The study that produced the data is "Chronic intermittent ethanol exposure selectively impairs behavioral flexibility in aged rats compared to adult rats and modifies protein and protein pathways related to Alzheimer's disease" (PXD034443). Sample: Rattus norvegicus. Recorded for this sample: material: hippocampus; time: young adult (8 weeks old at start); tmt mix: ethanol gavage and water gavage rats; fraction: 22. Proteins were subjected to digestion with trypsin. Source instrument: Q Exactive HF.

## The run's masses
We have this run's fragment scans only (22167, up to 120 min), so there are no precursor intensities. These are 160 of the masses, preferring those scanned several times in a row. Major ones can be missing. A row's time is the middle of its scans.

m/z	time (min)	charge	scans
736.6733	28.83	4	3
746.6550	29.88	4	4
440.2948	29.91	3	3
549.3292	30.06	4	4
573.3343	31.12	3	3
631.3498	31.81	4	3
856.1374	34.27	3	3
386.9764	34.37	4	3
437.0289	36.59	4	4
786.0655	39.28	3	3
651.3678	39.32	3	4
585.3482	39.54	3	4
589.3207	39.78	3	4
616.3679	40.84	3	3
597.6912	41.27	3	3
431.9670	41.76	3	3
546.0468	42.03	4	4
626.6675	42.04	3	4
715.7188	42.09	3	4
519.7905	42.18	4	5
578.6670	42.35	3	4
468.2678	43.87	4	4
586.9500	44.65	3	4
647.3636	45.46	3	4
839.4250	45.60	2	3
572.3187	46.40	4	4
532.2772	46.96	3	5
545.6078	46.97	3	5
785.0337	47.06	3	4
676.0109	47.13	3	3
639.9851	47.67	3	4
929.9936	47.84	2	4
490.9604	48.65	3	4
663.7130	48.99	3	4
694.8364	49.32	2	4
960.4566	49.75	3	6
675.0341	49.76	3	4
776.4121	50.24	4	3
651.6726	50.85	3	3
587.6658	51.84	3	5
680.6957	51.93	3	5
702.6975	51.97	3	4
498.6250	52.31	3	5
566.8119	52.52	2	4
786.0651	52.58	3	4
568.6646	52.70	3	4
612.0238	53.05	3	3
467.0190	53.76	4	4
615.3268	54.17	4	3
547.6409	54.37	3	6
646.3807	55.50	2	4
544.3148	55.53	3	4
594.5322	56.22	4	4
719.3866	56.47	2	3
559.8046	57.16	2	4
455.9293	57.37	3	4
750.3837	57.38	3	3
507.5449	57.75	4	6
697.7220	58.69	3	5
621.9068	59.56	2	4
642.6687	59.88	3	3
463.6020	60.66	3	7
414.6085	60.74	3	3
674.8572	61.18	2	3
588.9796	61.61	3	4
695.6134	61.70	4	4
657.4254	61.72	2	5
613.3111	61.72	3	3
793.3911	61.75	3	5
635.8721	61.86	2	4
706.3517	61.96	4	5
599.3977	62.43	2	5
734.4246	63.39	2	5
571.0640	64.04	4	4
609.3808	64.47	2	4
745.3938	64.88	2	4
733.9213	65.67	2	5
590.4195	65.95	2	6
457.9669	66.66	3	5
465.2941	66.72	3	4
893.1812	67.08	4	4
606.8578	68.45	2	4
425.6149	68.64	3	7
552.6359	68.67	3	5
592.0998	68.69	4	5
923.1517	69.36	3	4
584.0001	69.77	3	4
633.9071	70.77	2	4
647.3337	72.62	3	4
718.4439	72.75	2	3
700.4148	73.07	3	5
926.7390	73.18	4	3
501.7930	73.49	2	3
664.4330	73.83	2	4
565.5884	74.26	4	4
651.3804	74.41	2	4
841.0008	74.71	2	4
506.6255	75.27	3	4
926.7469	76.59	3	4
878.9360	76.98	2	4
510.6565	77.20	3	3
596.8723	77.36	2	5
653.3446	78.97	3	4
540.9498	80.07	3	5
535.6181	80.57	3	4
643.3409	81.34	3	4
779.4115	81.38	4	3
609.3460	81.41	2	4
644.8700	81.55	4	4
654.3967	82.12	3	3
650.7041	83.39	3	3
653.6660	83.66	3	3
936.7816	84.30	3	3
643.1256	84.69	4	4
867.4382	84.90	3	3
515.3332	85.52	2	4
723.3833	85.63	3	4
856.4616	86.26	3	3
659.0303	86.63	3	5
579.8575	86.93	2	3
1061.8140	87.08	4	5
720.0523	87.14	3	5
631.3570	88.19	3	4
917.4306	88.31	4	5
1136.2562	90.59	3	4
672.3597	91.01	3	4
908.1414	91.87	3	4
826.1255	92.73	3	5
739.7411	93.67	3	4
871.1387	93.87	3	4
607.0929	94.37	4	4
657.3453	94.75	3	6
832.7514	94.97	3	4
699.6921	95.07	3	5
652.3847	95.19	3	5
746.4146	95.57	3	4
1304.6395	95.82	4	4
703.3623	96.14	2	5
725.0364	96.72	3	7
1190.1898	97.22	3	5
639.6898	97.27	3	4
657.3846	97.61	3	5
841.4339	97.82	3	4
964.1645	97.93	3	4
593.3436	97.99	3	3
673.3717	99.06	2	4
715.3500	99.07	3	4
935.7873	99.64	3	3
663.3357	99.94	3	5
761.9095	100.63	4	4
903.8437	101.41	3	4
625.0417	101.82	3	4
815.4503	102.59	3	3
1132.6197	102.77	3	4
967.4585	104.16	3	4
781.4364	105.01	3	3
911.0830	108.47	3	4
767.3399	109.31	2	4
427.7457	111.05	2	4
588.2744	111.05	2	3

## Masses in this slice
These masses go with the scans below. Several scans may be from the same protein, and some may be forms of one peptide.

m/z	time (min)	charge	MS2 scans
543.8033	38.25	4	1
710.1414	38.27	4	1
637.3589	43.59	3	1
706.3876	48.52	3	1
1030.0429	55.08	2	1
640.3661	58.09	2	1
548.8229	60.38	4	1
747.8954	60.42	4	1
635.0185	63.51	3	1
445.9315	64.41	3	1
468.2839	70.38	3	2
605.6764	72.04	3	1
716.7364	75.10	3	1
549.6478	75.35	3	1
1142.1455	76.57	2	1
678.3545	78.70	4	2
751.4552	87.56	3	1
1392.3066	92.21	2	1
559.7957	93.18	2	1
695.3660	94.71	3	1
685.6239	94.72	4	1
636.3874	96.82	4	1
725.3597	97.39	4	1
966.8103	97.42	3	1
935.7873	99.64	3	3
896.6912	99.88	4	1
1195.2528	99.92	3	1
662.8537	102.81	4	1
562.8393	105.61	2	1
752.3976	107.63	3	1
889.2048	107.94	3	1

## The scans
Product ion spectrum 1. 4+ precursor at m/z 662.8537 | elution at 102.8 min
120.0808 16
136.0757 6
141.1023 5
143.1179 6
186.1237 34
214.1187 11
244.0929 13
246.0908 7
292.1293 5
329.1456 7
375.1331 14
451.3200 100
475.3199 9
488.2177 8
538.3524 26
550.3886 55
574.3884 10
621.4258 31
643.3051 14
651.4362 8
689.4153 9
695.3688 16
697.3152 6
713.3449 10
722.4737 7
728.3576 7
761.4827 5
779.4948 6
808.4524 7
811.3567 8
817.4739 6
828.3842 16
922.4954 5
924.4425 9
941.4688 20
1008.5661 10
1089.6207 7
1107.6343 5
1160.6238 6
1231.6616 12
Suggested sequence: NVDSNLANLIMNEIVDNGTAVK(tmtpro) (high)
Protein: Spastin (Spast, B2RYN7)
Assigned peaks: 186.1237 a2 | 214.1187 b2 | 244.0929 internal NE | 246.0908 internal MN | 329.1456 b3 | 375.1331 internal MNE | 451.3200 y1 | 488.2177 internal IMNE | 550.3886 y2 | 621.4258 y3 | 643.3051 b6 | 697.3152 b7-NH3 | 722.4737 y4 | 761.4827 y5-H2O | 779.4948 y5 | 811.3567 b8-NH3 | 828.3842 b8 | 924.4425 b9-NH3 | 941.4688 b9 | 1008.5661 y7 | 1089.6207 y8-H2O | 1107.6343 y8 | 1160.6238 y19²⁺

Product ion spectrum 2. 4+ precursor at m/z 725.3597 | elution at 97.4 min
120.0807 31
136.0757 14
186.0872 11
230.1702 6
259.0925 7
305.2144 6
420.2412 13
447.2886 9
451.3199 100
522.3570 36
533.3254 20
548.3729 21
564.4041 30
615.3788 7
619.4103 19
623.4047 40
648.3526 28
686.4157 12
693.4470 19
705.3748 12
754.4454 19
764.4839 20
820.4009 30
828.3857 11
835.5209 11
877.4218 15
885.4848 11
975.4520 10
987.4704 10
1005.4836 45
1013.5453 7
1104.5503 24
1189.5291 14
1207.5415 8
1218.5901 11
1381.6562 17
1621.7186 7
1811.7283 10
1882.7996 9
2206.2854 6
Suggested sequence: (tmtpro)-DIDGDGQVNYEEFVQMMTAK(tmtpro) (high)
Protein: Calmodulin-1 (Calm1, P0DP29)
Assigned peaks: 120.0807 imm. F | 136.0757 imm. Y | 186.0872 internal GQ | 259.0925 internal EE | 305.2144 tag ion | 420.2412 b1 | 451.3199 y1 | 522.3570 y2 | 533.3254 b2 | 623.4047 y3 | 648.3526 b3 | 705.3748 b4 | 754.4454 y4 | 820.4009 b5 | 877.4218 b6 | 885.4848 y5 | 987.4704 b7-H2O | 1005.4836 b7 | 1013.5453 y6 | 1104.5503 b8 | 1218.5901 b9 | 1381.6562 b10 | 1621.7186 b12-H2O

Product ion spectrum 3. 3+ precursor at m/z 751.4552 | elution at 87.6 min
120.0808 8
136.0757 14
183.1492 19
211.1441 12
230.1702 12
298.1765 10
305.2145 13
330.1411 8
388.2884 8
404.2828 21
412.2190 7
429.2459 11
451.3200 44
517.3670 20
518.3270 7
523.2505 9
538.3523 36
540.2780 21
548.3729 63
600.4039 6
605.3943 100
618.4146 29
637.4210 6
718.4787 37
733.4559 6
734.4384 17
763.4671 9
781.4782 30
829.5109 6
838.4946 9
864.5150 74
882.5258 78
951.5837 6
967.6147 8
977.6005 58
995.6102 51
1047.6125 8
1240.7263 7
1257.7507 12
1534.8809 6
Suggested sequence: (tmtpro)-VLTYTIPISNQLGPK(tmtpro) (high)
Protein: Protein Aster-A (Gramd1a, Q3KR56)
Assigned peaks: 136.0757 imm. Y | 183.1492 internal IP-CO | 211.1441 internal IP | 298.1765 internal PIS | 305.2145 tag ion | 330.1411 internal SNQ | 404.2828 b1 | 412.2190 internal PISN | 451.3200 y1 | 517.3670 b2 | 540.2780 internal PISNQ | 548.3729 y2 | 600.4039 b3-H2O | 605.3943 y3 | 618.4146 b3 | 718.4787 y4 | 763.4671 b4-H2O | 781.4782 b4 | 829.5109 y5-NH3 | 864.5150 b5-H2O | 882.5258 b5 | 967.6147 a6 | 977.6005 b6-H2O | 995.6102 b6 | 1047.6125 y7 | 1240.7263 y9-NH3 | 1257.7507 y9 | 1534.8809 b11

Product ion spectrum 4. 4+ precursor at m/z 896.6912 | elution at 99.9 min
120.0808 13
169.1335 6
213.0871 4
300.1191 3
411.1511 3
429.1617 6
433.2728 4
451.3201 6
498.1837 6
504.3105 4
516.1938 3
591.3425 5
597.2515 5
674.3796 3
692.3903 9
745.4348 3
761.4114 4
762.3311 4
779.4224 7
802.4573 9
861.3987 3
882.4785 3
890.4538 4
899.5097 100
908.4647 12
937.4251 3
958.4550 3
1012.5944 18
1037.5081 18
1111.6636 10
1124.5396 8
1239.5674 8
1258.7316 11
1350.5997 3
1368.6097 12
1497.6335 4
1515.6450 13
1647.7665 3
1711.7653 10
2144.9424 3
Suggested sequence: (tmtpro)-QASTSEESDEM(ox)PVPDSESVFVIPGSALLWR (high)
Protein: Oxysterol-binding protein-related protein 1 (Osbpl1a, Q8K4M9)
Assigned peaks: 120.0808 imm. F | 213.0871 internal PD | 300.1191 internal PDS | 429.1617 internal PDSE | 433.2728 b1 | 504.3105 b2 | 516.1938 internal PDSES | 591.3425 b3 | 674.3796 b4-H2O | 692.3903 b4 | 745.4348 y6 | 761.4114 b5-H2O | 779.4224 b5 | 802.4573 y7 | 882.4785 y8-NH3 | 890.4538 b6-H2O | 899.5097 y8 | 908.4647 b6 | 1012.5944 y9 | 1037.5081 b7 | 1111.6636 y10 | 1124.5396 b8 | 1239.5674 b9 | 1258.7316 y11 | 1350.5997 b10-H2O | 1368.6097 b10 | 1497.6335 b11-H2O | 1515.6450 b11 | 1647.7665 b13-CH4SO | 1711.7653 b13

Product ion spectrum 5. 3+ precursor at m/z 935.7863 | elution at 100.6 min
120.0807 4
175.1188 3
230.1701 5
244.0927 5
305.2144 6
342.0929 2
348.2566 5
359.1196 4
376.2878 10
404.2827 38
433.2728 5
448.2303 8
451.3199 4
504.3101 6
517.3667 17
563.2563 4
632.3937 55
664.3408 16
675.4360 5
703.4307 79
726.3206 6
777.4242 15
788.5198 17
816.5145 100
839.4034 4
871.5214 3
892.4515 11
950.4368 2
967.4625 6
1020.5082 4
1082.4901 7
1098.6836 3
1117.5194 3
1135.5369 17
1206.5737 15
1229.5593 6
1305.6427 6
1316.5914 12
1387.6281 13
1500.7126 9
Suggested sequence: (tmtpro)-QAC(cam)LDQDAVIASFDQLYDAW(ox)R (medium)
Protein: Hyaluronan and proteoglycan link protein 1 (Hapln1, P03994), if the peptide is right
Assigned peaks: 120.0807 imm. F | 175.1188 y1 | 305.2144 tag ion | 359.1196 internal DQD | 433.2728 b1 | 448.2303 y3 | 504.3101 b2 | 563.2563 y4 | 664.3408 b3 | 726.3206 y5 | 777.4242 b4 | 839.4034 y6 | 892.4515 b5 | 950.4368 y7-NH3 | 967.4625 y7 | 1020.5082 b6 | 1082.4901 y8 | 1117.5194 b7-H2O | 1135.5369 b7 | 1206.5737 b8 | 1229.5593 y9 | 1305.6427 b9 | 1316.5914 y10 | 1387.6281 y11 | 1500.7126 y12

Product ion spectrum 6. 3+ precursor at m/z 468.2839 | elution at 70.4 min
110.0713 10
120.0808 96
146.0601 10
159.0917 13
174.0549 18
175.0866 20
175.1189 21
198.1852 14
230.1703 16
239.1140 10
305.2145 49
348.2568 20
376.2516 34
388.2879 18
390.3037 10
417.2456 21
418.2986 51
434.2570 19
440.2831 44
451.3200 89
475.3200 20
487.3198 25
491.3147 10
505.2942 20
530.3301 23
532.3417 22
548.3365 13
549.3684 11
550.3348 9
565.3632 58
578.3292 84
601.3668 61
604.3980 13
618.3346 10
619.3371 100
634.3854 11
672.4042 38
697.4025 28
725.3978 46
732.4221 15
Suggested sequence: not identified

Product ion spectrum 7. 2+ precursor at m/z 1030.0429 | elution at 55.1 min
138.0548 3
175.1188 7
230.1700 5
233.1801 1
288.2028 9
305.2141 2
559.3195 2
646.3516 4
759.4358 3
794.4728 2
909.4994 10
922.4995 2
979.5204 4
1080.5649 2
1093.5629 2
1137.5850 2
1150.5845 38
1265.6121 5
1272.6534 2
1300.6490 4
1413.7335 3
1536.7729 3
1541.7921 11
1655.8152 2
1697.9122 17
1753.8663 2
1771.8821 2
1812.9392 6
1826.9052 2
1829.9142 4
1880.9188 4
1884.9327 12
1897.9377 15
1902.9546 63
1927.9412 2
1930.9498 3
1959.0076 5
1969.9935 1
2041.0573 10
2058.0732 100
Suggested sequence: VFDK(tmtpro)DGNGYISAAELR (high)
Protein: Calmodulin-1 (Calm1, P0DP29)
Assigned peaks: 175.1188 y1 | 288.2028 y2 | 305.2141 tag ion | 559.3195 y5 | 646.3516 y6 | 759.4358 y7 | 794.4728 b4 | 909.4994 b5 | 922.4995 y8 | 979.5204 y9 | 1080.5649 b7 | 1093.5629 y10 | 1137.5850 b8 | 1150.5845 y11 | 1265.6121 y12 | 1272.6534 a9 | 1300.6490 b9 | 1413.7335 b10 | 1697.9122 y13 | 1753.8663 b14-H2O | 1771.8821 b14 | 1812.9392 y14

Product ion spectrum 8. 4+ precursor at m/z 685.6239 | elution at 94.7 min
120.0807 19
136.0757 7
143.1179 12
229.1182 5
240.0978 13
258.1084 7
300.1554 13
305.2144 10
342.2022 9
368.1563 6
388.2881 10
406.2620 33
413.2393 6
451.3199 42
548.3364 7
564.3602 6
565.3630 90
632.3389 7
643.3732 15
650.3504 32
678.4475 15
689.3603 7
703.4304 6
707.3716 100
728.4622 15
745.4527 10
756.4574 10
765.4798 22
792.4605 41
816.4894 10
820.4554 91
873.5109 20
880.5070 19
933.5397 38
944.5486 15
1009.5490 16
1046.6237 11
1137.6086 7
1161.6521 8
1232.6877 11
Suggested sequence: (tmtpro)-TPM(ox)GIILDALEQQEDSINK(tmtpro) (high)
Protein: PRA1 family protein 3 (Arl6ip5, Q9ES40)
Assigned peaks: 229.1182 internal LD | 240.0978 internal EQ-H2O | 258.1084 internal EQ | 300.1554 internal LDA | 305.2144 tag ion | 342.2022 internal ILD | 406.2620 b1 | 413.2393 internal ILDA | 451.3199 y1 | 548.3364 y2-NH3 | 565.3630 y2 | 632.3389 b3-H2O | 643.3732 b4-CH4SO | 650.3504 b3 | 678.4475 y3 | 689.3603 b4-H2O | 707.3716 b4 | 756.4574 b5-CH4SO | 765.4798 y4 | 792.4605 a5 | 820.4554 b5 | 880.5070 y5 | 933.5397 b6 | 1009.5490 y6 | 1046.6237 b7 | 1137.6086 y7 | 1161.6521 b8 | 1232.6877 b9

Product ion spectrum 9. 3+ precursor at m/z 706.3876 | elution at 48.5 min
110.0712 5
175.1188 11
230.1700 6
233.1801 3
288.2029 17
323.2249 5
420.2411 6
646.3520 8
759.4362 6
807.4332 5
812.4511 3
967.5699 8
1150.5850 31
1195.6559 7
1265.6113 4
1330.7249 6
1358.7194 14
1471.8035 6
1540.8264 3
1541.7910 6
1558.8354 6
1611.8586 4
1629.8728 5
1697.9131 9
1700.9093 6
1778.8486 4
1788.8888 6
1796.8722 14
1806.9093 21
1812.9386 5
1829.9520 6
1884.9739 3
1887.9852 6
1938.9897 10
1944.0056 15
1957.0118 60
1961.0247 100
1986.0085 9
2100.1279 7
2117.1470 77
Relative to scan 7, the neutral mass is about 58.07 Da heavier. The peaks in common include scan 7's y1, y2, y6, y7, y11, y12 and y13. Shifted by that mass: scan 7's b5 to 967.5699 (b3 here), b8 to 1195.6559 (b6 here), b9 to 1358.7194 (b7 here), b10 to 1471.8035 (b8 here), b14 to 1829.9520 (b12 here).
Suggested sequence: (tmtpro)-DK(tmtpro)DGNGYISAAELR (high)
Protein: Calmodulin-1 (Calm1, P0DP29)
Assigned peaks: 175.1188 y1 | 288.2029 y2 | 420.2411 b1 | 646.3520 y6 | 759.4362 y7 | 967.5699 b3 | 1150.5850 y11 | 1195.6559 b6 | 1265.6113 y12 | 1330.7249 a7 | 1358.7194 b7 | 1471.8035 b8 | 1540.8264 b9-H2O | 1558.8354 b9 | 1611.8586 b10-H2O | 1629.8728 b10 | 1697.9131 y13 | 1700.9093 b11 | 1812.9386 b12-NH3 | 1829.9520 b12 | 2117.1470 precursor

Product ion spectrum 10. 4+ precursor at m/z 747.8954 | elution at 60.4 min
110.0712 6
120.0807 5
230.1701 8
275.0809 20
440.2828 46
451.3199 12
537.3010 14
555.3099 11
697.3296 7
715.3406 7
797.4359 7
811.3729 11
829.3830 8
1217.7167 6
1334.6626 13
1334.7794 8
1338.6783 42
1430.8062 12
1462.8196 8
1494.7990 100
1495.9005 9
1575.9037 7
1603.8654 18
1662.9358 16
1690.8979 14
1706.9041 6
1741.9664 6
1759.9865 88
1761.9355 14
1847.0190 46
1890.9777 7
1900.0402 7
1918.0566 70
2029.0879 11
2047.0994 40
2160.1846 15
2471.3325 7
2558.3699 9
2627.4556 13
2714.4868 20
Suggested sequence: (tmtpro)-NC(cam)SYLEASPSLEQLREENLK(tmtpro) (fairly high)
Protein: Arginine--tRNA ligase, cytoplasmic (Rars1, P40329)
Assigned peaks: 451.3199 y1 | 811.3729 b4-H2O | 829.3830 b4 | 1462.8196 y9 | 1575.9037 y10 | 1662.9358 y11 | 1741.9664 y12-H2O | 1759.9865 y12 | 1847.0190 y13 | 1900.0402 y14-H2O | 1918.0566 y14 | 2029.0879 y15-H2O | 2047.0994 y15 | 2160.1846 y16

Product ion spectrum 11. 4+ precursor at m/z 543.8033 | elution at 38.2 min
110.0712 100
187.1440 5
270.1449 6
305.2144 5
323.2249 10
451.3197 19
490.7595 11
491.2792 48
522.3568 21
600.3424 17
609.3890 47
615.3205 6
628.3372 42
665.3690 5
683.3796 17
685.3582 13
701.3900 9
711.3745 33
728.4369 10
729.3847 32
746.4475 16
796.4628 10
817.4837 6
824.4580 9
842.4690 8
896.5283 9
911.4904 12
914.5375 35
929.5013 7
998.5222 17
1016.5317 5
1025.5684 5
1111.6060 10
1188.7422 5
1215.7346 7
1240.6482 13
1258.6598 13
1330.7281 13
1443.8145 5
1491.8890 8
Suggested sequence: (tmtpro)-ADHTLSSLEPAHSAK(tmtpro) (high)
Protein: BRO1 domain-containing protein BROX (Brox, Q4V8K5)
Assigned peaks: 110.0712 imm. H | 305.2144 tag ion | 451.3197 y1 | 491.2792 b2 | 522.3568 y2 | 600.3424 a3 | 609.3890 y3 | 628.3372 b3 | 701.3900 a4 | 711.3745 b4-H2O | 728.4369 y4-H2O | 729.3847 b4 | 746.4475 y4 | 817.4837 y5 | 824.4580 b5-H2O | 842.4690 b5 | 896.5283 y6-H2O | 911.4904 b6-H2O | 914.5375 y6 | 929.5013 b6 | 998.5222 b7-H2O | 1016.5317 b7 | 1025.5684 y7-H2O | 1111.6060 b8-H2O | 1240.6482 b9-H2O | 1258.6598 b9 | 1330.7281 y10 | 1443.8145 y11

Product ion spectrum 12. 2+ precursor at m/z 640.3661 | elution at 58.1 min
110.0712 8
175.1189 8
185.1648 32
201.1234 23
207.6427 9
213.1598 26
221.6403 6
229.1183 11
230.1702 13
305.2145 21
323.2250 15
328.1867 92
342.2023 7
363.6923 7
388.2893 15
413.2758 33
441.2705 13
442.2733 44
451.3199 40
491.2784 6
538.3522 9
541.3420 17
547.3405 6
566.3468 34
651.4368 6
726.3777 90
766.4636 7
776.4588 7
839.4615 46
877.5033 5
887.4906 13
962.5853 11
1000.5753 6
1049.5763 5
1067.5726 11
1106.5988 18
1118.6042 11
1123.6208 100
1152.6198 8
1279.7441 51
Suggested sequence: LVDIIC(cam)DK(tmtpro) (high)
Protein: Ras-related protein Rab-3C (Rab3c, P62824) (or a close relative)
Assigned peaks: 185.1648 a2 | 201.1234 internal DI-CO | 213.1598 b2 | 229.1183 internal DI | 305.2145 tag ion | 328.1867 b3 | 342.2023 internal DII | 413.2758 a4 | 441.2705 b4 | 451.3199 y1 | 566.3468 y2 | 726.3777 y3 | 839.4615 y4 | 1067.5726 y6

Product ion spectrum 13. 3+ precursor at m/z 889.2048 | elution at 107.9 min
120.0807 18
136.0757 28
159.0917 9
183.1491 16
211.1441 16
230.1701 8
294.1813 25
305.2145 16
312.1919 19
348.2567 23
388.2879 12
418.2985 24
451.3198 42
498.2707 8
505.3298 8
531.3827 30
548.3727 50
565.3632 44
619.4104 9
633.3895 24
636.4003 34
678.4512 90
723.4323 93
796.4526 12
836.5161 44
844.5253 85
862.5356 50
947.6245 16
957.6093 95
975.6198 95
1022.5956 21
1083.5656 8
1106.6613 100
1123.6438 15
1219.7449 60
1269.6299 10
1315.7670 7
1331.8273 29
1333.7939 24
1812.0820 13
Suggested sequence: (tmtpro)-IIFPSIMLLPLTWLSANK(tmtpro) (high)
Protein: NADH-ubiquinone oxidoreductase chain 4 (Mt-nd4, P05508)
Assigned peaks: 120.0807 imm. F | 159.0917 imm. W | 183.1491 internal LP-CO | 211.1441 internal LP | 294.1813 internal PLT-H2O | 305.2145 tag ion | 312.1919 internal PLT | 418.2985 b1 | 451.3198 y1 | 498.2707 internal PLTW | 531.3827 b2 | 565.3632 y2 | 636.4003 y3 | 678.4512 b3 | 723.4323 y4 | 836.5161 y5 | 844.5253 b5-H2O | 862.5356 b5 | 947.6245 a6 | 957.6093 b6-H2O | 975.6198 b6 | 1022.5956 y6 | 1106.6613 b7 | 1123.6438 y7 | 1219.7449 b8 | 1315.7670 y9-H2O | 1812.0820 b13-H2O

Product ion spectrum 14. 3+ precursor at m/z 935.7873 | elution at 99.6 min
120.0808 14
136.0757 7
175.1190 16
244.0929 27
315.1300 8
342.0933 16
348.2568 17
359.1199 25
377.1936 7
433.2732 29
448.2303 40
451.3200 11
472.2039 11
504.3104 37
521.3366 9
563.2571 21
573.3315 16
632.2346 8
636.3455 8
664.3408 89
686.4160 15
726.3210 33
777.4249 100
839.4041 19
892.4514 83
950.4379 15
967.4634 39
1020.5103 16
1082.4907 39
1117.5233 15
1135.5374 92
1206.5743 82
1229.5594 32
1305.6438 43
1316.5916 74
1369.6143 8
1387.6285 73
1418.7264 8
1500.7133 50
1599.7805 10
Suggested sequence: (tmtpro)-QAC(cam)LDQDAVIASFDQLYDAW(ox)R (fairly high)
Protein: Hyaluronan and proteoglycan link protein 1 (Hapln1, P03994)
Assigned peaks: 120.0808 imm. F | 136.0757 imm. Y | 175.1190 y1 | 244.0929 internal DQ | 315.1300 internal QDA | 359.1199 internal DQD | 377.1936 y2 | 433.2732 b1 | 448.2303 y3 | 472.2039 internal LDQD | 504.3104 b2 | 563.2571 y4 | 636.3455 a3 | 664.3408 b3 | 726.3210 y5 | 777.4249 b4 | 839.4041 y6 | 892.4514 b5 | 950.4379 y7-NH3 | 967.4634 y7 | 1020.5103 b6 | 1082.4907 y8 | 1117.5233 b7-H2O | 1135.5374 b7 | 1206.5743 b8 | 1229.5594 y9 | 1305.6438 b9 | 1316.5916 y10 | 1369.6143 y11-H2O | 1387.6285 y11 | 1418.7264 b10 | 1500.7133 y12 | 1599.7805 y13

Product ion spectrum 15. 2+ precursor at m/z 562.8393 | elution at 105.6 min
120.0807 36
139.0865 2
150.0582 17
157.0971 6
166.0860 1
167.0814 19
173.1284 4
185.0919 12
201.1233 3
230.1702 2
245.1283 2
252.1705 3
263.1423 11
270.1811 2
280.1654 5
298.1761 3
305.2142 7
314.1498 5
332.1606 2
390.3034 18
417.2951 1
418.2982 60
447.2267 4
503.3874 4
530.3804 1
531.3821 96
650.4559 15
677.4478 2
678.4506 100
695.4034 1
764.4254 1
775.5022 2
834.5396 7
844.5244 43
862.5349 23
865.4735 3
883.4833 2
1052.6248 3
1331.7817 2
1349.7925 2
Relative to scan 13, the neutral mass is about 1540.93 Da lighter. Shared peaks include scan 13's b1, b2, b3 and b5.
Suggested sequence: (tmtpro)-IIFPSIM (high)
Protein: NADH-ubiquinone oxidoreductase chain 4 (Mt-nd4, P05508)
Assigned peaks: 120.0807 imm. F | 150.0582 y1 | 157.0971 internal PS-CO | 167.0814 internal PS-H2O | 173.1284 internal SI-CO | 185.0919 internal PS | 201.1233 internal SI | 245.1283 internal FP | 263.1423 y2 | 280.1654 internal PSI-H2O | 298.1761 internal PSI | 305.2142 tag ion | 332.1606 y3-H2O | 390.3034 a1 | 418.2982 b1 | 447.2267 y4 | 503.3874 a2 | 531.3821 b2 | 650.4559 a3 | 678.4506 b3 | 775.5022 b4 | 834.5396 a5 | 844.5244 b5-H2O | 862.5349 b5

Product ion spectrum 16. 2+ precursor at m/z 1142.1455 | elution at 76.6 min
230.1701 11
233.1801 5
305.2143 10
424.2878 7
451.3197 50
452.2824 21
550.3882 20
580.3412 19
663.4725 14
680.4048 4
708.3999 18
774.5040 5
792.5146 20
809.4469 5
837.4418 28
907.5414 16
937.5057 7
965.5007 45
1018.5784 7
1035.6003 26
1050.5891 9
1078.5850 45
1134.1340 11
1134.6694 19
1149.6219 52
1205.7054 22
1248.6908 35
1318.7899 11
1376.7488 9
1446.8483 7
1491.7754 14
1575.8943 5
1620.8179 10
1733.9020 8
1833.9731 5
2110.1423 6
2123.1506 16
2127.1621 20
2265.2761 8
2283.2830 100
Suggested sequence: (tmtpro)-FQQEQLAVQDELVK(tmtpro) (high)
Protein: MICOS complex subunit Mic25 (Chchd6, D4A7N1)
Assigned peaks: 305.2143 tag ion | 424.2878 a1 | 451.3197 y1 | 452.2824 b1 | 550.3882 y2 | 580.3412 b2 | 663.4725 y3 | 680.4048 a3 | 708.3999 b3 | 774.5040 y4-H2O | 792.5146 y4 | 809.4469 a4 | 837.4418 b4 | 907.5414 y5 | 937.5057 a5 | 965.5007 b5 | 1018.5784 y6-NH3 | 1035.6003 y6 | 1050.5891 a6 | 1078.5850 b6 | 1134.6694 y7 | 1149.6219 b7 | 1205.7054 y8 | 1248.6908 b8 | 1318.7899 y9 | 1376.7488 b9 | 1446.8483 y10 | 1491.7754 b10 | 1575.8943 y11 | 1620.8179 b11 | 1733.9020 b12 | 2283.2830 precursor

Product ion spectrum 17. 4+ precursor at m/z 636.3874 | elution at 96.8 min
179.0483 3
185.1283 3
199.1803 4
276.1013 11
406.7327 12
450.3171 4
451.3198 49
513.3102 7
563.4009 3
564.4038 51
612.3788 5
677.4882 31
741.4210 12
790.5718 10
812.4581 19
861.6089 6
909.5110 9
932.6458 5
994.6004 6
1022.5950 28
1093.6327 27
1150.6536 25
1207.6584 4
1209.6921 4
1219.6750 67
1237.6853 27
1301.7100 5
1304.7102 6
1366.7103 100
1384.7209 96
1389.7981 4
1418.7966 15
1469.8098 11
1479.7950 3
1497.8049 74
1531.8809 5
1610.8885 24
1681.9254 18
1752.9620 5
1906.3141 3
Suggested sequence: (tmtpro)-AHVEAPIAGSM(ox)ILAAILLK(tmtpro) (high)
Protein: NADH-ubiquinone oxidoreductase chain 4 (Mt-nd4, P05508)
Assigned peaks: 185.1283 internal IA | 406.7327 b5²⁺ | 451.3198 y1 | 513.3102 b2 | 564.4038 y2 | 612.3788 b3 | 677.4882 y3 | 741.4210 b4 | 790.5718 y4 | 812.4581 b5 | 861.6089 y5 | 909.5110 b6 | 932.6458 y6 | 994.6004 a7 | 1022.5950 b7 | 1093.6327 b8 | 1150.6536 b9 | 1209.6921 a10 | 1219.6750 b10-H2O | 1237.6853 b10 | 1366.7103 b11-H2O | 1384.7209 b11 | 1469.8098 a12 | 1479.7950 b12-H2O | 1497.8049 b12 | 1610.8885 b13 | 1681.9254 b14 | 1752.9620 b15

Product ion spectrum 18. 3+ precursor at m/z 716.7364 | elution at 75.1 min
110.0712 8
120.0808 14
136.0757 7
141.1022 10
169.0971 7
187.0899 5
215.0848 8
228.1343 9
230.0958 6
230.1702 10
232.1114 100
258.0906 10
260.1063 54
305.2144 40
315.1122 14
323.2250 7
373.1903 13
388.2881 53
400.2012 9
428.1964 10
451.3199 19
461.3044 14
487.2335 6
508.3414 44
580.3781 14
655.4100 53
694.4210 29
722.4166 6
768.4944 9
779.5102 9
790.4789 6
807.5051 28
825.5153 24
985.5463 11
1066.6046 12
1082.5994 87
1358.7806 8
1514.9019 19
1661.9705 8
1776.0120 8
Suggested sequence: C(cam)VLNFK(tmtpro)PC(cam)GLFGK(tmtpro) (high)
Protein: Oxysterol-binding protein-related protein 1 (Osbpl1a, Q8K4M9)
Assigned peaks: 120.0808 imm. F | 228.1343 internal LN | 230.0958 internal PC(cam)-CO | 232.1114 a2 | 258.0906 internal PC(cam) | 260.1063 b2 | 305.2144 tag ion | 315.1122 internal PC(cam)G | 373.1903 b3 | 428.1964 internal PC(cam)GL | 451.3199 y1 | 487.2335 b4 | 508.3414 y2 | 580.3781 internal FK(tmtpro) | 655.4100 y3 | 694.4210 internal NFK(tmtpro) | 768.4944 y4 | 807.5051 internal LNFK(tmtpro) | 825.5153 y5 | 985.5463 y6 | 1066.6046 b6 | 1082.5994 y7 | 1514.9019 y8 | 1661.9705 y9 | 1776.0120 y10

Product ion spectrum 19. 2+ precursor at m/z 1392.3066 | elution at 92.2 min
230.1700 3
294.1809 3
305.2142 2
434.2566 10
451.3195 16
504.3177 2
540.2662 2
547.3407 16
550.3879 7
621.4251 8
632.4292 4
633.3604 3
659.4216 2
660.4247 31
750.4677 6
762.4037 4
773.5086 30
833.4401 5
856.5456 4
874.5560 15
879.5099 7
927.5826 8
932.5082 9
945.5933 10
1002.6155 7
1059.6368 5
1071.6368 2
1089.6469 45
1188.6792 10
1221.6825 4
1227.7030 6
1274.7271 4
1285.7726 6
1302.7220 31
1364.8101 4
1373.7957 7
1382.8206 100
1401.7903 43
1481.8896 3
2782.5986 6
Suggested sequence: (tmtpro)-ELIITAGGENVPPVPIEEAVK(tmtpro) (high)
Protein: Long-chain-fatty-acid--CoA ligase ACSBG1 (Acsbg1, Q924N5)
Assigned peaks: 294.1809 internal VPP | 305.2142 tag ion | 434.2566 b1 | 451.3195 y1 | 504.3177 internal PPVPI | 540.2662 internal PIEEA | 547.3407 b2 | 550.3879 y2 | 621.4251 y3 | 632.4292 a3 | 633.3604 internal PPVPIE | 660.4247 b3 | 750.4677 y4 | 773.5086 b4 | 856.5456 b5-H2O | 874.5560 b5 | 879.5099 y5 | 927.5826 b6-H2O | 945.5933 b6 | 1002.6155 b7 | 1059.6368 b8 | 1071.6368 y7-H2O | 1089.6469 y7 | 1188.6792 b9 | 1274.7271 a10 | 1285.7726 y9 | 1302.7220 b10 | 1364.8101 y10-H2O | 1373.7957 a11 | 1382.8206 y10 | 1401.7903 b11 | 1481.8896 y11

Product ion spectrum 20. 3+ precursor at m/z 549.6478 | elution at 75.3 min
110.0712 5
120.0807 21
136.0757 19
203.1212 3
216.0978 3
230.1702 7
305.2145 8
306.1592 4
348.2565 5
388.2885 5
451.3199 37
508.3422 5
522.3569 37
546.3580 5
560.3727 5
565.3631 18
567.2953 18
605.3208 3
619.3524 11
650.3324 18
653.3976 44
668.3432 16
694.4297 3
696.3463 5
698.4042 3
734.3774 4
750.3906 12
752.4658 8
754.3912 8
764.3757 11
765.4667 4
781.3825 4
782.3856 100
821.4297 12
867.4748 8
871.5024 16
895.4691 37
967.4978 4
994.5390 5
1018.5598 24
Suggested sequence: (tmtpro)-MMTNLVMAK(tmtpro) (high)
Protein: Spastin (Spast, B2RYN7)
Assigned peaks: 216.0978 internal TN | 305.2145 tag ion | 451.3199 y1 | 522.3569 y2 | 567.2953 b2 | 650.3324 b3-H2O | 653.3976 y3 | 668.3432 b3 | 752.4658 y4 | 754.3912 a4 | 764.3757 b4-H2O | 782.3856 b4 | 867.4748 a5 | 895.4691 b5 | 994.5390 b6

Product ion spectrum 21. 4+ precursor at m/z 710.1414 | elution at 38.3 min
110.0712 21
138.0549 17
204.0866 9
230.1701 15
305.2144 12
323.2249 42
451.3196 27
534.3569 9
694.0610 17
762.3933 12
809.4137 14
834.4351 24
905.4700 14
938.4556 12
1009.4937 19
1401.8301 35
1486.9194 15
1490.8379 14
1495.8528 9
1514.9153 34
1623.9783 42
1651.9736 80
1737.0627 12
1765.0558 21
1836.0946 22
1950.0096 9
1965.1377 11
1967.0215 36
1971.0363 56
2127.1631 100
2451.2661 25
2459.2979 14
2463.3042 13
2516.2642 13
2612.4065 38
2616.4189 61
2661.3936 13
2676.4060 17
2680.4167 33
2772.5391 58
Suggested sequence: not identified

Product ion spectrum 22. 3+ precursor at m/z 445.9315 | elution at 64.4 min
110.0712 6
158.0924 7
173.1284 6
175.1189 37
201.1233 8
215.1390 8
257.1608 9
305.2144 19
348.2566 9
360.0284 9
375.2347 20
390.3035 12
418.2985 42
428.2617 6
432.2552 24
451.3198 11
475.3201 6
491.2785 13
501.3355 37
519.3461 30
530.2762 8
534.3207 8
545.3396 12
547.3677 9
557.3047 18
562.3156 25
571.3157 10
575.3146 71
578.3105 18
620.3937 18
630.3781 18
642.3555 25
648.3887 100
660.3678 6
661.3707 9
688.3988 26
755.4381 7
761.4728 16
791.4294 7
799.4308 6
Suggested sequence: (tmtpro)-LTELEATVR (high)
Protein: Dynactin subunit 2 (Dctn2, Q6AYH5)
Assigned peaks: 158.0924 y1-NH3 | 173.1284 internal TV-CO | 175.1189 y1 | 201.1233 internal TV | 257.1608 y2-NH3 | 305.2144 tag ion | 375.2347 y3 | 390.3035 a1 | 418.2985 b1 | 428.2617 y4-H2O | 501.3355 b2-H2O | 519.3461 b2 | 557.3047 y5-H2O | 575.3146 y5 | 620.3937 a3 | 630.3781 b3-H2O | 648.3887 b3 | 688.3988 y6 | 761.4728 b4 | 799.4308 y7-H2O

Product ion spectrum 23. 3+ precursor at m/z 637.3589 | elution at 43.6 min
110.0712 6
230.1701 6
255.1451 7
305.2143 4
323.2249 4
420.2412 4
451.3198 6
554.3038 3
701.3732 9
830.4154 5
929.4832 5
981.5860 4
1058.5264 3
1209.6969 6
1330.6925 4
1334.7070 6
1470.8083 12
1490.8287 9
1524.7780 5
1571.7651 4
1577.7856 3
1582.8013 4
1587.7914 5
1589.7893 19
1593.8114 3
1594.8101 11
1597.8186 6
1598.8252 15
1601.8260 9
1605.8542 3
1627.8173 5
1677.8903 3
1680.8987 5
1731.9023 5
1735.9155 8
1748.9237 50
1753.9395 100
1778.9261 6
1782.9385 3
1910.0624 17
Suggested sequence: (tmtpro)-DK(tmtpro)EVEFGGPAPR (high)
Protein: YLP motif-containing protein 1 (Ylpm1, P0CB49)
Assigned peaks: 255.1451 y2-NH3 | 305.2143 tag ion | 420.2412 b1 | 554.3038 y6 | 701.3732 y7 | 830.4154 y8 | 929.4832 y9 | 981.5860 b3 | 1058.5264 y10 | 1209.6969 b5 | 1470.8083 b8 | 1490.8287 y11 | 1910.0624 precursor

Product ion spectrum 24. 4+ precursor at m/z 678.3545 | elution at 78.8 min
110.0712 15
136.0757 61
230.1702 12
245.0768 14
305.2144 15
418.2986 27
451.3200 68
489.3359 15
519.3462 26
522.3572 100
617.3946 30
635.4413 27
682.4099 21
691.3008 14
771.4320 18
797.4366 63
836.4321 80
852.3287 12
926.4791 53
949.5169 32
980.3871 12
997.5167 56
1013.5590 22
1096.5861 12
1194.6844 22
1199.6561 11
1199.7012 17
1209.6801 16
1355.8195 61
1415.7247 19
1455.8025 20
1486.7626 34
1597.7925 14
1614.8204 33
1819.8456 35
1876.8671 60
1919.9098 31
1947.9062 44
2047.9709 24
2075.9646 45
Suggested sequence: (tmtpro)-LTYDEAVQAC(cam)LNDGAQIAK(tmtpro) plus a sodium ion in place of a proton (+21.982 Da), site not determined (fairly high)
Protein: Hyaluronan and proteoglycan link protein 1 (Hapln1, P03994)
Assigned peaks: 136.0757 imm. Y | 245.0768 internal DE | 305.2144 tag ion | 418.2986 b1 | 451.3200 y1 | 519.3462 b2 | 522.3572 y2 | 635.4413 y3 | 682.4099 b3 | 797.4366 b4 | 926.4791 b5 | 997.5167 b6 | 1096.5861 b7 | 1415.7247 y10 | 1486.7626 y11 | 1597.7925 y12-NH3 | 1614.8204 y12 | 1819.8456 b13 | 1876.8671 b14 | 1919.9098 a15 | 1947.9062 b15 | 2047.9709 a16 | 2075.9646 b16

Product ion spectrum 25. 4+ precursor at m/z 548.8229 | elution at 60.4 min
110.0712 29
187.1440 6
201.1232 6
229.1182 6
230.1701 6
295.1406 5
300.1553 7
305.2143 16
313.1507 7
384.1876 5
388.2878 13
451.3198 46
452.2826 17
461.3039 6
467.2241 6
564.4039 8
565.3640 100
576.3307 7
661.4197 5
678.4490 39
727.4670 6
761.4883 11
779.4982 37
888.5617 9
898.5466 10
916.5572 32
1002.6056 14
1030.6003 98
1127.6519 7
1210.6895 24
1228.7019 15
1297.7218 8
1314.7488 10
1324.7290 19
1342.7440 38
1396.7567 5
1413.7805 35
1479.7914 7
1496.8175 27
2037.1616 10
Suggested sequence: (tmtpro)-FLITHNPTNATLNK(tmtpro) (fairly high)
Protein: Protein tyrosine phosphatase type IVA 1 (Ptp4a1, Q78EG7) (or a close relative)
Assigned peaks: 110.0712 imm. H | 295.1406 internal NPT-H2O | 305.2143 tag ion | 313.1507 internal NPT | 384.1876 internal PTNA | 451.3198 y1 | 452.2826 b1 | 565.3640 b2 | 661.4197 y3-NH3 | 678.4490 b3 | 761.4883 b4-H2O | 779.4982 b4 | 888.5617 a5 | 898.5466 b5-H2O | 916.5572 b5 | 1002.6056 a6 | 1030.6003 b6 | 1127.6519 b7 | 1210.6895 b8-H2O | 1228.7019 b8 | 1314.7488 a9 | 1324.7290 b9-H2O | 1342.7440 b9 | 1396.7567 b10-NH3 | 1413.7805 b10 | 1496.8175 b11-H2O

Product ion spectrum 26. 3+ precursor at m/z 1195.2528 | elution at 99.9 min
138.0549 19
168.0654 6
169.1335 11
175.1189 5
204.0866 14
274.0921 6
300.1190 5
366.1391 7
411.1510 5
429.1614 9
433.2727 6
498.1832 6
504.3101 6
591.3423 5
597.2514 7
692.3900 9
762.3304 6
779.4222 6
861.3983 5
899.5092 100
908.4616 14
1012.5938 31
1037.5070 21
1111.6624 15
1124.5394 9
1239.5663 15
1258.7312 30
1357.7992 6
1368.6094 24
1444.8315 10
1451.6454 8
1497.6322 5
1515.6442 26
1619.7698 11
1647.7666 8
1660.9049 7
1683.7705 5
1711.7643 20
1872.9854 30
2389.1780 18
Same neutral mass as scan 4, in a different charge state and at about the same time. The peaks in common include scan 4's b9, b10, b11, b13, y8, y9, y10 and y11.
Suggested sequence: (tmtpro)-QASTSEESDEM(ox)PVPDSESVFVIPGSALLWR (high)
Protein: Oxysterol-binding protein-related protein 1 (Osbpl1a, Q8K4M9)
Assigned peaks: 175.1189 y1 | 300.1190 internal PDS | 429.1614 internal PDSE | 433.2727 b1 | 504.3101 b2 | 591.3423 b3 | 692.3900 b4 | 779.4222 b5 | 899.5092 y8 | 908.4616 b6 | 1012.5938 y9 | 1037.5070 b7 | 1111.6624 y10 | 1124.5394 b8 | 1239.5663 b9 | 1258.7312 y11 | 1357.7992 y12 | 1368.6094 b10 | 1444.8315 y13 | 1451.6454 b11-CH4SO | 1497.6322 b11-H2O | 1515.6442 b11 | 1647.7666 b13-CH4SO | 1660.9049 y15 | 1683.7705 a13 | 1711.7643 b13 | 1872.9854 y17

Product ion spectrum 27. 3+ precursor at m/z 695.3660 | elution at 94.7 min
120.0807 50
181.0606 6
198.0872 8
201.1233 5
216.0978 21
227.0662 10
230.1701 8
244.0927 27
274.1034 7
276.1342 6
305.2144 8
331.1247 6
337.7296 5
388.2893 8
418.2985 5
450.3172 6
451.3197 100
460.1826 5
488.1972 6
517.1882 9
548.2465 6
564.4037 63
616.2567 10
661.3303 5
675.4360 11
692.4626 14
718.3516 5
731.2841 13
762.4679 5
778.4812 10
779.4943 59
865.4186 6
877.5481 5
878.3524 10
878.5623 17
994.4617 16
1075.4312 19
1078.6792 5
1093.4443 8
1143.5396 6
Suggested sequence: DQSGEVDFQSLVSQLK(tmtpro) (high)
Protein: Phosphorylase b kinase regulatory subunit alpha, skeletal muscle isoform (Phka1, Q64649)
Assigned peaks: 120.0807 imm. F | 201.1233 internal SL | 216.0978 a2 | 227.0662 b2-NH3 | 244.0927 b2 | 274.1034 internal SGE | 276.1342 internal FQ | 305.2144 tag ion | 331.1247 b3 | 451.3197 y1 | 517.1882 b5 | 564.4037 y2 | 616.2567 b6 | 675.4360 y3-NH3 | 692.4626 y3 | 731.2841 b7 | 762.4679 y4-NH3 | 779.4943 y4 | 878.3524 b8 | 878.5623 y5 | 1075.4312 b10-H2O | 1078.6792 y7 | 1093.4443 b10

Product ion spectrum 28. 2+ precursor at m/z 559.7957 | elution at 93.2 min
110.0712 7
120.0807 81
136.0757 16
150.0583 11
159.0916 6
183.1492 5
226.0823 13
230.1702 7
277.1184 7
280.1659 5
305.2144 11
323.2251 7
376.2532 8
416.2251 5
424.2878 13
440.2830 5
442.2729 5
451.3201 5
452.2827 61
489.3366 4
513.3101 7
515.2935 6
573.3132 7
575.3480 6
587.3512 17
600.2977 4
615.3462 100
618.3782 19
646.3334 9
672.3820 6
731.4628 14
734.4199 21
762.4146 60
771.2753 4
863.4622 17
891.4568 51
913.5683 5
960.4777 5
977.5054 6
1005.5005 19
Suggested sequence: unknown

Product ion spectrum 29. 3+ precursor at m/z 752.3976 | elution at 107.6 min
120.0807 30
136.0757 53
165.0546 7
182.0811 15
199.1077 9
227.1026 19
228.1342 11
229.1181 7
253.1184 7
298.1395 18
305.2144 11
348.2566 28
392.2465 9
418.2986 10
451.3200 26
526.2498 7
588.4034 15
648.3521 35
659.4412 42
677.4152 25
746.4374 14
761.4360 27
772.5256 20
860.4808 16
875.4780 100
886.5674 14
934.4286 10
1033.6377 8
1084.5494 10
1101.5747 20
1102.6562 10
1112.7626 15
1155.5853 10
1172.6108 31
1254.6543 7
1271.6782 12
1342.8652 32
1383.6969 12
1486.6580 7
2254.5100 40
Suggested sequence: (tmtpro)-LDDLNPEAVEVLLNYAY (high)
Protein: Influenza virus NS1A binding protein (Predicted), isoform CRA_b (Ivns1abp, A6ICS0)
Assigned peaks: 136.0757 imm. Y | 182.0811 y1 | 199.1077 internal PE-CO | 227.1026 internal PE | 228.1342 internal LN | 229.1181 internal DL | 253.1184 y2 | 298.1395 internal PEA | 305.2144 tag ion | 418.2986 b1 | 526.2498 internal PEAVE | 648.3521 b3 | 761.4360 b4 | 875.4780 b5 | 1084.5494 b7-NH3 | 1101.5747 b7 | 1155.5853 b8-NH3 | 1172.6108 b8 | 1254.6543 b9-NH3 | 1271.6782 b9 | 1383.6969 b10-NH3

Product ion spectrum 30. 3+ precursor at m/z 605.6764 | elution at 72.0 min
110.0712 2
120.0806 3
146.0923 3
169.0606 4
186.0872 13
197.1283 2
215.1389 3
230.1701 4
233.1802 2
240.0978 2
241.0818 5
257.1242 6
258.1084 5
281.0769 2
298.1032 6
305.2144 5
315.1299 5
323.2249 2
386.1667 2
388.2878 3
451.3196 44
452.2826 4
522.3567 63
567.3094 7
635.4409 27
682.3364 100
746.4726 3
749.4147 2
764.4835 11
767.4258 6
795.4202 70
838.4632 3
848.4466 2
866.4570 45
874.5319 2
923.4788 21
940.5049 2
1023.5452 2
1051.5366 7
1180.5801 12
Suggested sequence: (tmtpro)-FDDIAGQELAK(tmtpro) (high)
Protein: Spastin (Spast, B2RYN7)
Assigned peaks: 120.0806 imm. F | 186.0872 internal GQ | 240.0978 internal QE-H2O | 257.1242 internal AGQ | 258.1084 internal QE | 305.2144 tag ion | 315.1299 internal GQE | 386.1667 internal AGQE | 451.3196 y1 | 452.2826 b1 | 522.3567 y2 | 567.3094 b2 | 635.4409 y3 | 682.3364 b3 | 746.4726 y4-H2O | 764.4835 y4 | 767.4258 a4 | 795.4202 b4 | 838.4632 a5 | 848.4466 b5-H2O | 866.4570 b5 | 874.5319 y5-H2O | 923.4788 b6 | 1023.5452 a7 | 1051.5366 b7 | 1180.5801 b8

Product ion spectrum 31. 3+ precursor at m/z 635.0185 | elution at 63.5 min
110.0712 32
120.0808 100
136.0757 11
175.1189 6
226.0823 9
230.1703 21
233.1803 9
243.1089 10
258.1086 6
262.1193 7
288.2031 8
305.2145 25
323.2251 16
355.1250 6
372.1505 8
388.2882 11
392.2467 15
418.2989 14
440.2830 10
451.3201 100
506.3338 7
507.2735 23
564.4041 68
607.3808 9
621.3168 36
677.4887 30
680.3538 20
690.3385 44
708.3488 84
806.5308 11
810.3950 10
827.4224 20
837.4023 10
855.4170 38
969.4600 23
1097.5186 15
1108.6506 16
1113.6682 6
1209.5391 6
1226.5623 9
Suggested sequence: (tmtpro)-SDNSFNQELLK(tmtpro) (high)
Protein: DENN domain containing 4A (Dennd4a, D4A518)
Assigned peaks: 120.0808 imm. F | 243.1089 internal NQ | 258.1086 internal QE | 262.1193 internal FN | 305.2145 tag ion | 372.1505 internal NQE | 392.2467 b1 | 451.3201 y1 | 507.2735 b2 | 564.4041 y2 | 621.3168 b3 | 677.4887 y3 | 680.3538 a4 | 690.3385 b4-H2O | 708.3488 b4 | 806.5308 y4 | 827.4224 a5 | 837.4023 b5-H2O | 855.4170 b5 | 969.4600 b6 | 1097.5186 b7 | 1209.5391 b8-NH3 | 1226.5623 b8

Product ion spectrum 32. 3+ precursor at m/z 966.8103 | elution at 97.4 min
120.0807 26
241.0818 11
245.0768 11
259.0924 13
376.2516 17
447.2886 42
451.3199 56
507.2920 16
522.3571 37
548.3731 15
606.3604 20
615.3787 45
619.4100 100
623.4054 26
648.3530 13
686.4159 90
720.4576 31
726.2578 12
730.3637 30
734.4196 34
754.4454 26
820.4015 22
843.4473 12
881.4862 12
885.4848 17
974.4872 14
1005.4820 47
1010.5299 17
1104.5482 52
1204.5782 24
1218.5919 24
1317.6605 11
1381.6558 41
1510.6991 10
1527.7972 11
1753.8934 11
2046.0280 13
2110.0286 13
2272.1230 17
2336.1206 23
The same neutral mass as scan 2, in a different charge state and at about the same time. The peaks in common include scan 2's b8, b9, b10, y1, y2, y3, y4 and y5.
Suggested sequence: (tmtpro)-DIDGDGQVNYEEFVQMMTAK(tmtpro) (high)
Protein: Calmodulin-1 (Calm1, P0DP29)
Assigned peaks: 120.0807 imm. F | 451.3199 y1 | 522.3571 y2 | 623.4054 y3 | 648.3530 b3 | 754.4454 y4 | 820.4015 b5 | 885.4848 y5 | 1005.4820 b7 | 1104.5482 b8 | 1218.5919 b9 | 1381.6558 b10 | 1510.6991 b11

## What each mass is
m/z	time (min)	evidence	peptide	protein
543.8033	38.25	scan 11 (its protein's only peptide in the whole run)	(tmtpro)-ADHTLSSLEPAHSAK(tmtpro)	Brox (rests on one peptide)
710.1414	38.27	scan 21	unlabelled	-
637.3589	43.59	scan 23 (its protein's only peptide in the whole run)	(tmtpro)-DK(tmtpro)EVEFGGPAPR	Ylpm1 (rests on one peptide)
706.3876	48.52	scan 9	(tmtpro)-DK(tmtpro)DGNGYISAAELR	Calm1
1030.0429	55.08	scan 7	VFDK(tmtpro)DGNGYISAAELR	Calm1
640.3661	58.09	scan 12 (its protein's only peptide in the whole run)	LVDIIC(cam)DK(tmtpro)	Rab3c (or a close relative) (rests on one peptide)
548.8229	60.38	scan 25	(tmtpro)-FLITHNPTNATLNK(tmtpro)	Ptp4a1 (or a close relative)
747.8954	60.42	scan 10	(tmtpro)-NC(cam)SYLEASPSLEQLREENLK(tmtpro)	Rars1
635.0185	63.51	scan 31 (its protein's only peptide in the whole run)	(tmtpro)-SDNSFNQELLK(tmtpro)	Dennd4a (rests on one peptide)
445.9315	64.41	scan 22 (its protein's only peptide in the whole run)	(tmtpro)-LTELEATVR	Dctn2 (rests on one peptide)
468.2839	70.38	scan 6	unlabelled	-
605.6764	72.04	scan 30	(tmtpro)-FDDIAGQELAK(tmtpro)	Spast
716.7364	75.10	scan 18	C(cam)VLNFK(tmtpro)PC(cam)GLFGK(tmtpro)	Osbpl1a
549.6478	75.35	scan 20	(tmtpro)-MMTNLVMAK(tmtpro)	Spast
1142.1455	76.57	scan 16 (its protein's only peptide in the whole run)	(tmtpro)-FQQEQLAVQDELVK(tmtpro)	Chchd6 (rests on one peptide)
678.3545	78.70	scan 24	(tmtpro)-LTYDEAVQAC(cam)LNDGAQIAK(tmtpro) + a sodium ion in place of a proton (+21.982 Da) (site open)	Hapln1
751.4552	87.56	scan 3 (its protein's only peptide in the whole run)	(tmtpro)-VLTYTIPISNQLGPK(tmtpro)	Gramd1a (rests on one peptide)
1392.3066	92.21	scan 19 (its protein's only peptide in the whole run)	(tmtpro)-ELIITAGGENVPPVPIEEAVK(tmtpro)	Acsbg1 (rests on one peptide)
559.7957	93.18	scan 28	unlabelled	-
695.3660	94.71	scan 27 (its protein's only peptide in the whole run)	DQSGEVDFQSLVSQLK(tmtpro)	Phka1 (rests on one peptide)
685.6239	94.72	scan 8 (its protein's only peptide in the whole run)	(tmtpro)-TPM(ox)GIILDALEQQEDSINK(tmtpro)	Arl6ip5 (rests on one peptide)
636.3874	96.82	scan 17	(tmtpro)-AHVEAPIAGSM(ox)ILAAILLK(tmtpro)	Mt-nd4
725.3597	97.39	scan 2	(tmtpro)-DIDGDGQVNYEEFVQMMTAK(tmtpro)	Calm1
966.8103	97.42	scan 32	(tmtpro)-DIDGDGQVNYEEFVQMMTAK(tmtpro)	Calm1
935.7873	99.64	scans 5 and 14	(tmtpro)-QAC(cam)LDQDAVIASFDQLYDAW(ox)R	Hapln1
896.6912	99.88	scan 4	(tmtpro)-QASTSEESDEM(ox)PVPDSESVFVIPGSALLWR	Osbpl1a
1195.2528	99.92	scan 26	(tmtpro)-QASTSEESDEM(ox)PVPDSESVFVIPGSALLWR	Osbpl1a
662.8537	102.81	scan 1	NVDSNLANLIMNEIVDNGTAVK(tmtpro)	Spast
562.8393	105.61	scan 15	(tmtpro)-IIFPSIM	Mt-nd4
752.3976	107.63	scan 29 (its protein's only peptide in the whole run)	(tmtpro)-LDDLNPEAVEVLLNYAY	Ivns1abp (rests on one peptide)
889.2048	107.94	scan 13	(tmtpro)-IIFPSIMLLPLTWLSANK(tmtpro)	Mt-nd4

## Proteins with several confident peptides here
- Scans 1, 20 and 30: 3 peptides of Spastin (Spast, B2RYN7). These scans cover residues 178-186 and 284-316 of its 581 residues.
- Scans 2, 7, 9 and 32: 3 peptides of Calmodulin-1 (Calm1, P0DP29). These scans cover residues 92-107 and 130-149 of its 149 residues.
- Scans 4, 18 and 26: 2 peptides of Oxysterol-binding protein-related protein 1 (Osbpl1a, Q8K4M9). These scans cover residues 739-751 and 806-835 of its 950 residues.
- Scans 13, 15 and 17: 3 peptides of NADH-ubiquinone oxidoreductase chain 4 (Mt-nd4, P05508). These scans cover residues 4-21 and 219-237 of its 459 residues.
- Scans 14 and 24: 2 peptides of Hyaluronan and proteoglycan link protein 1 (Hapln1, P03994). These scans cover residues 179-199 and 270-288 of its 354 residues. Scan 5 may belong here too.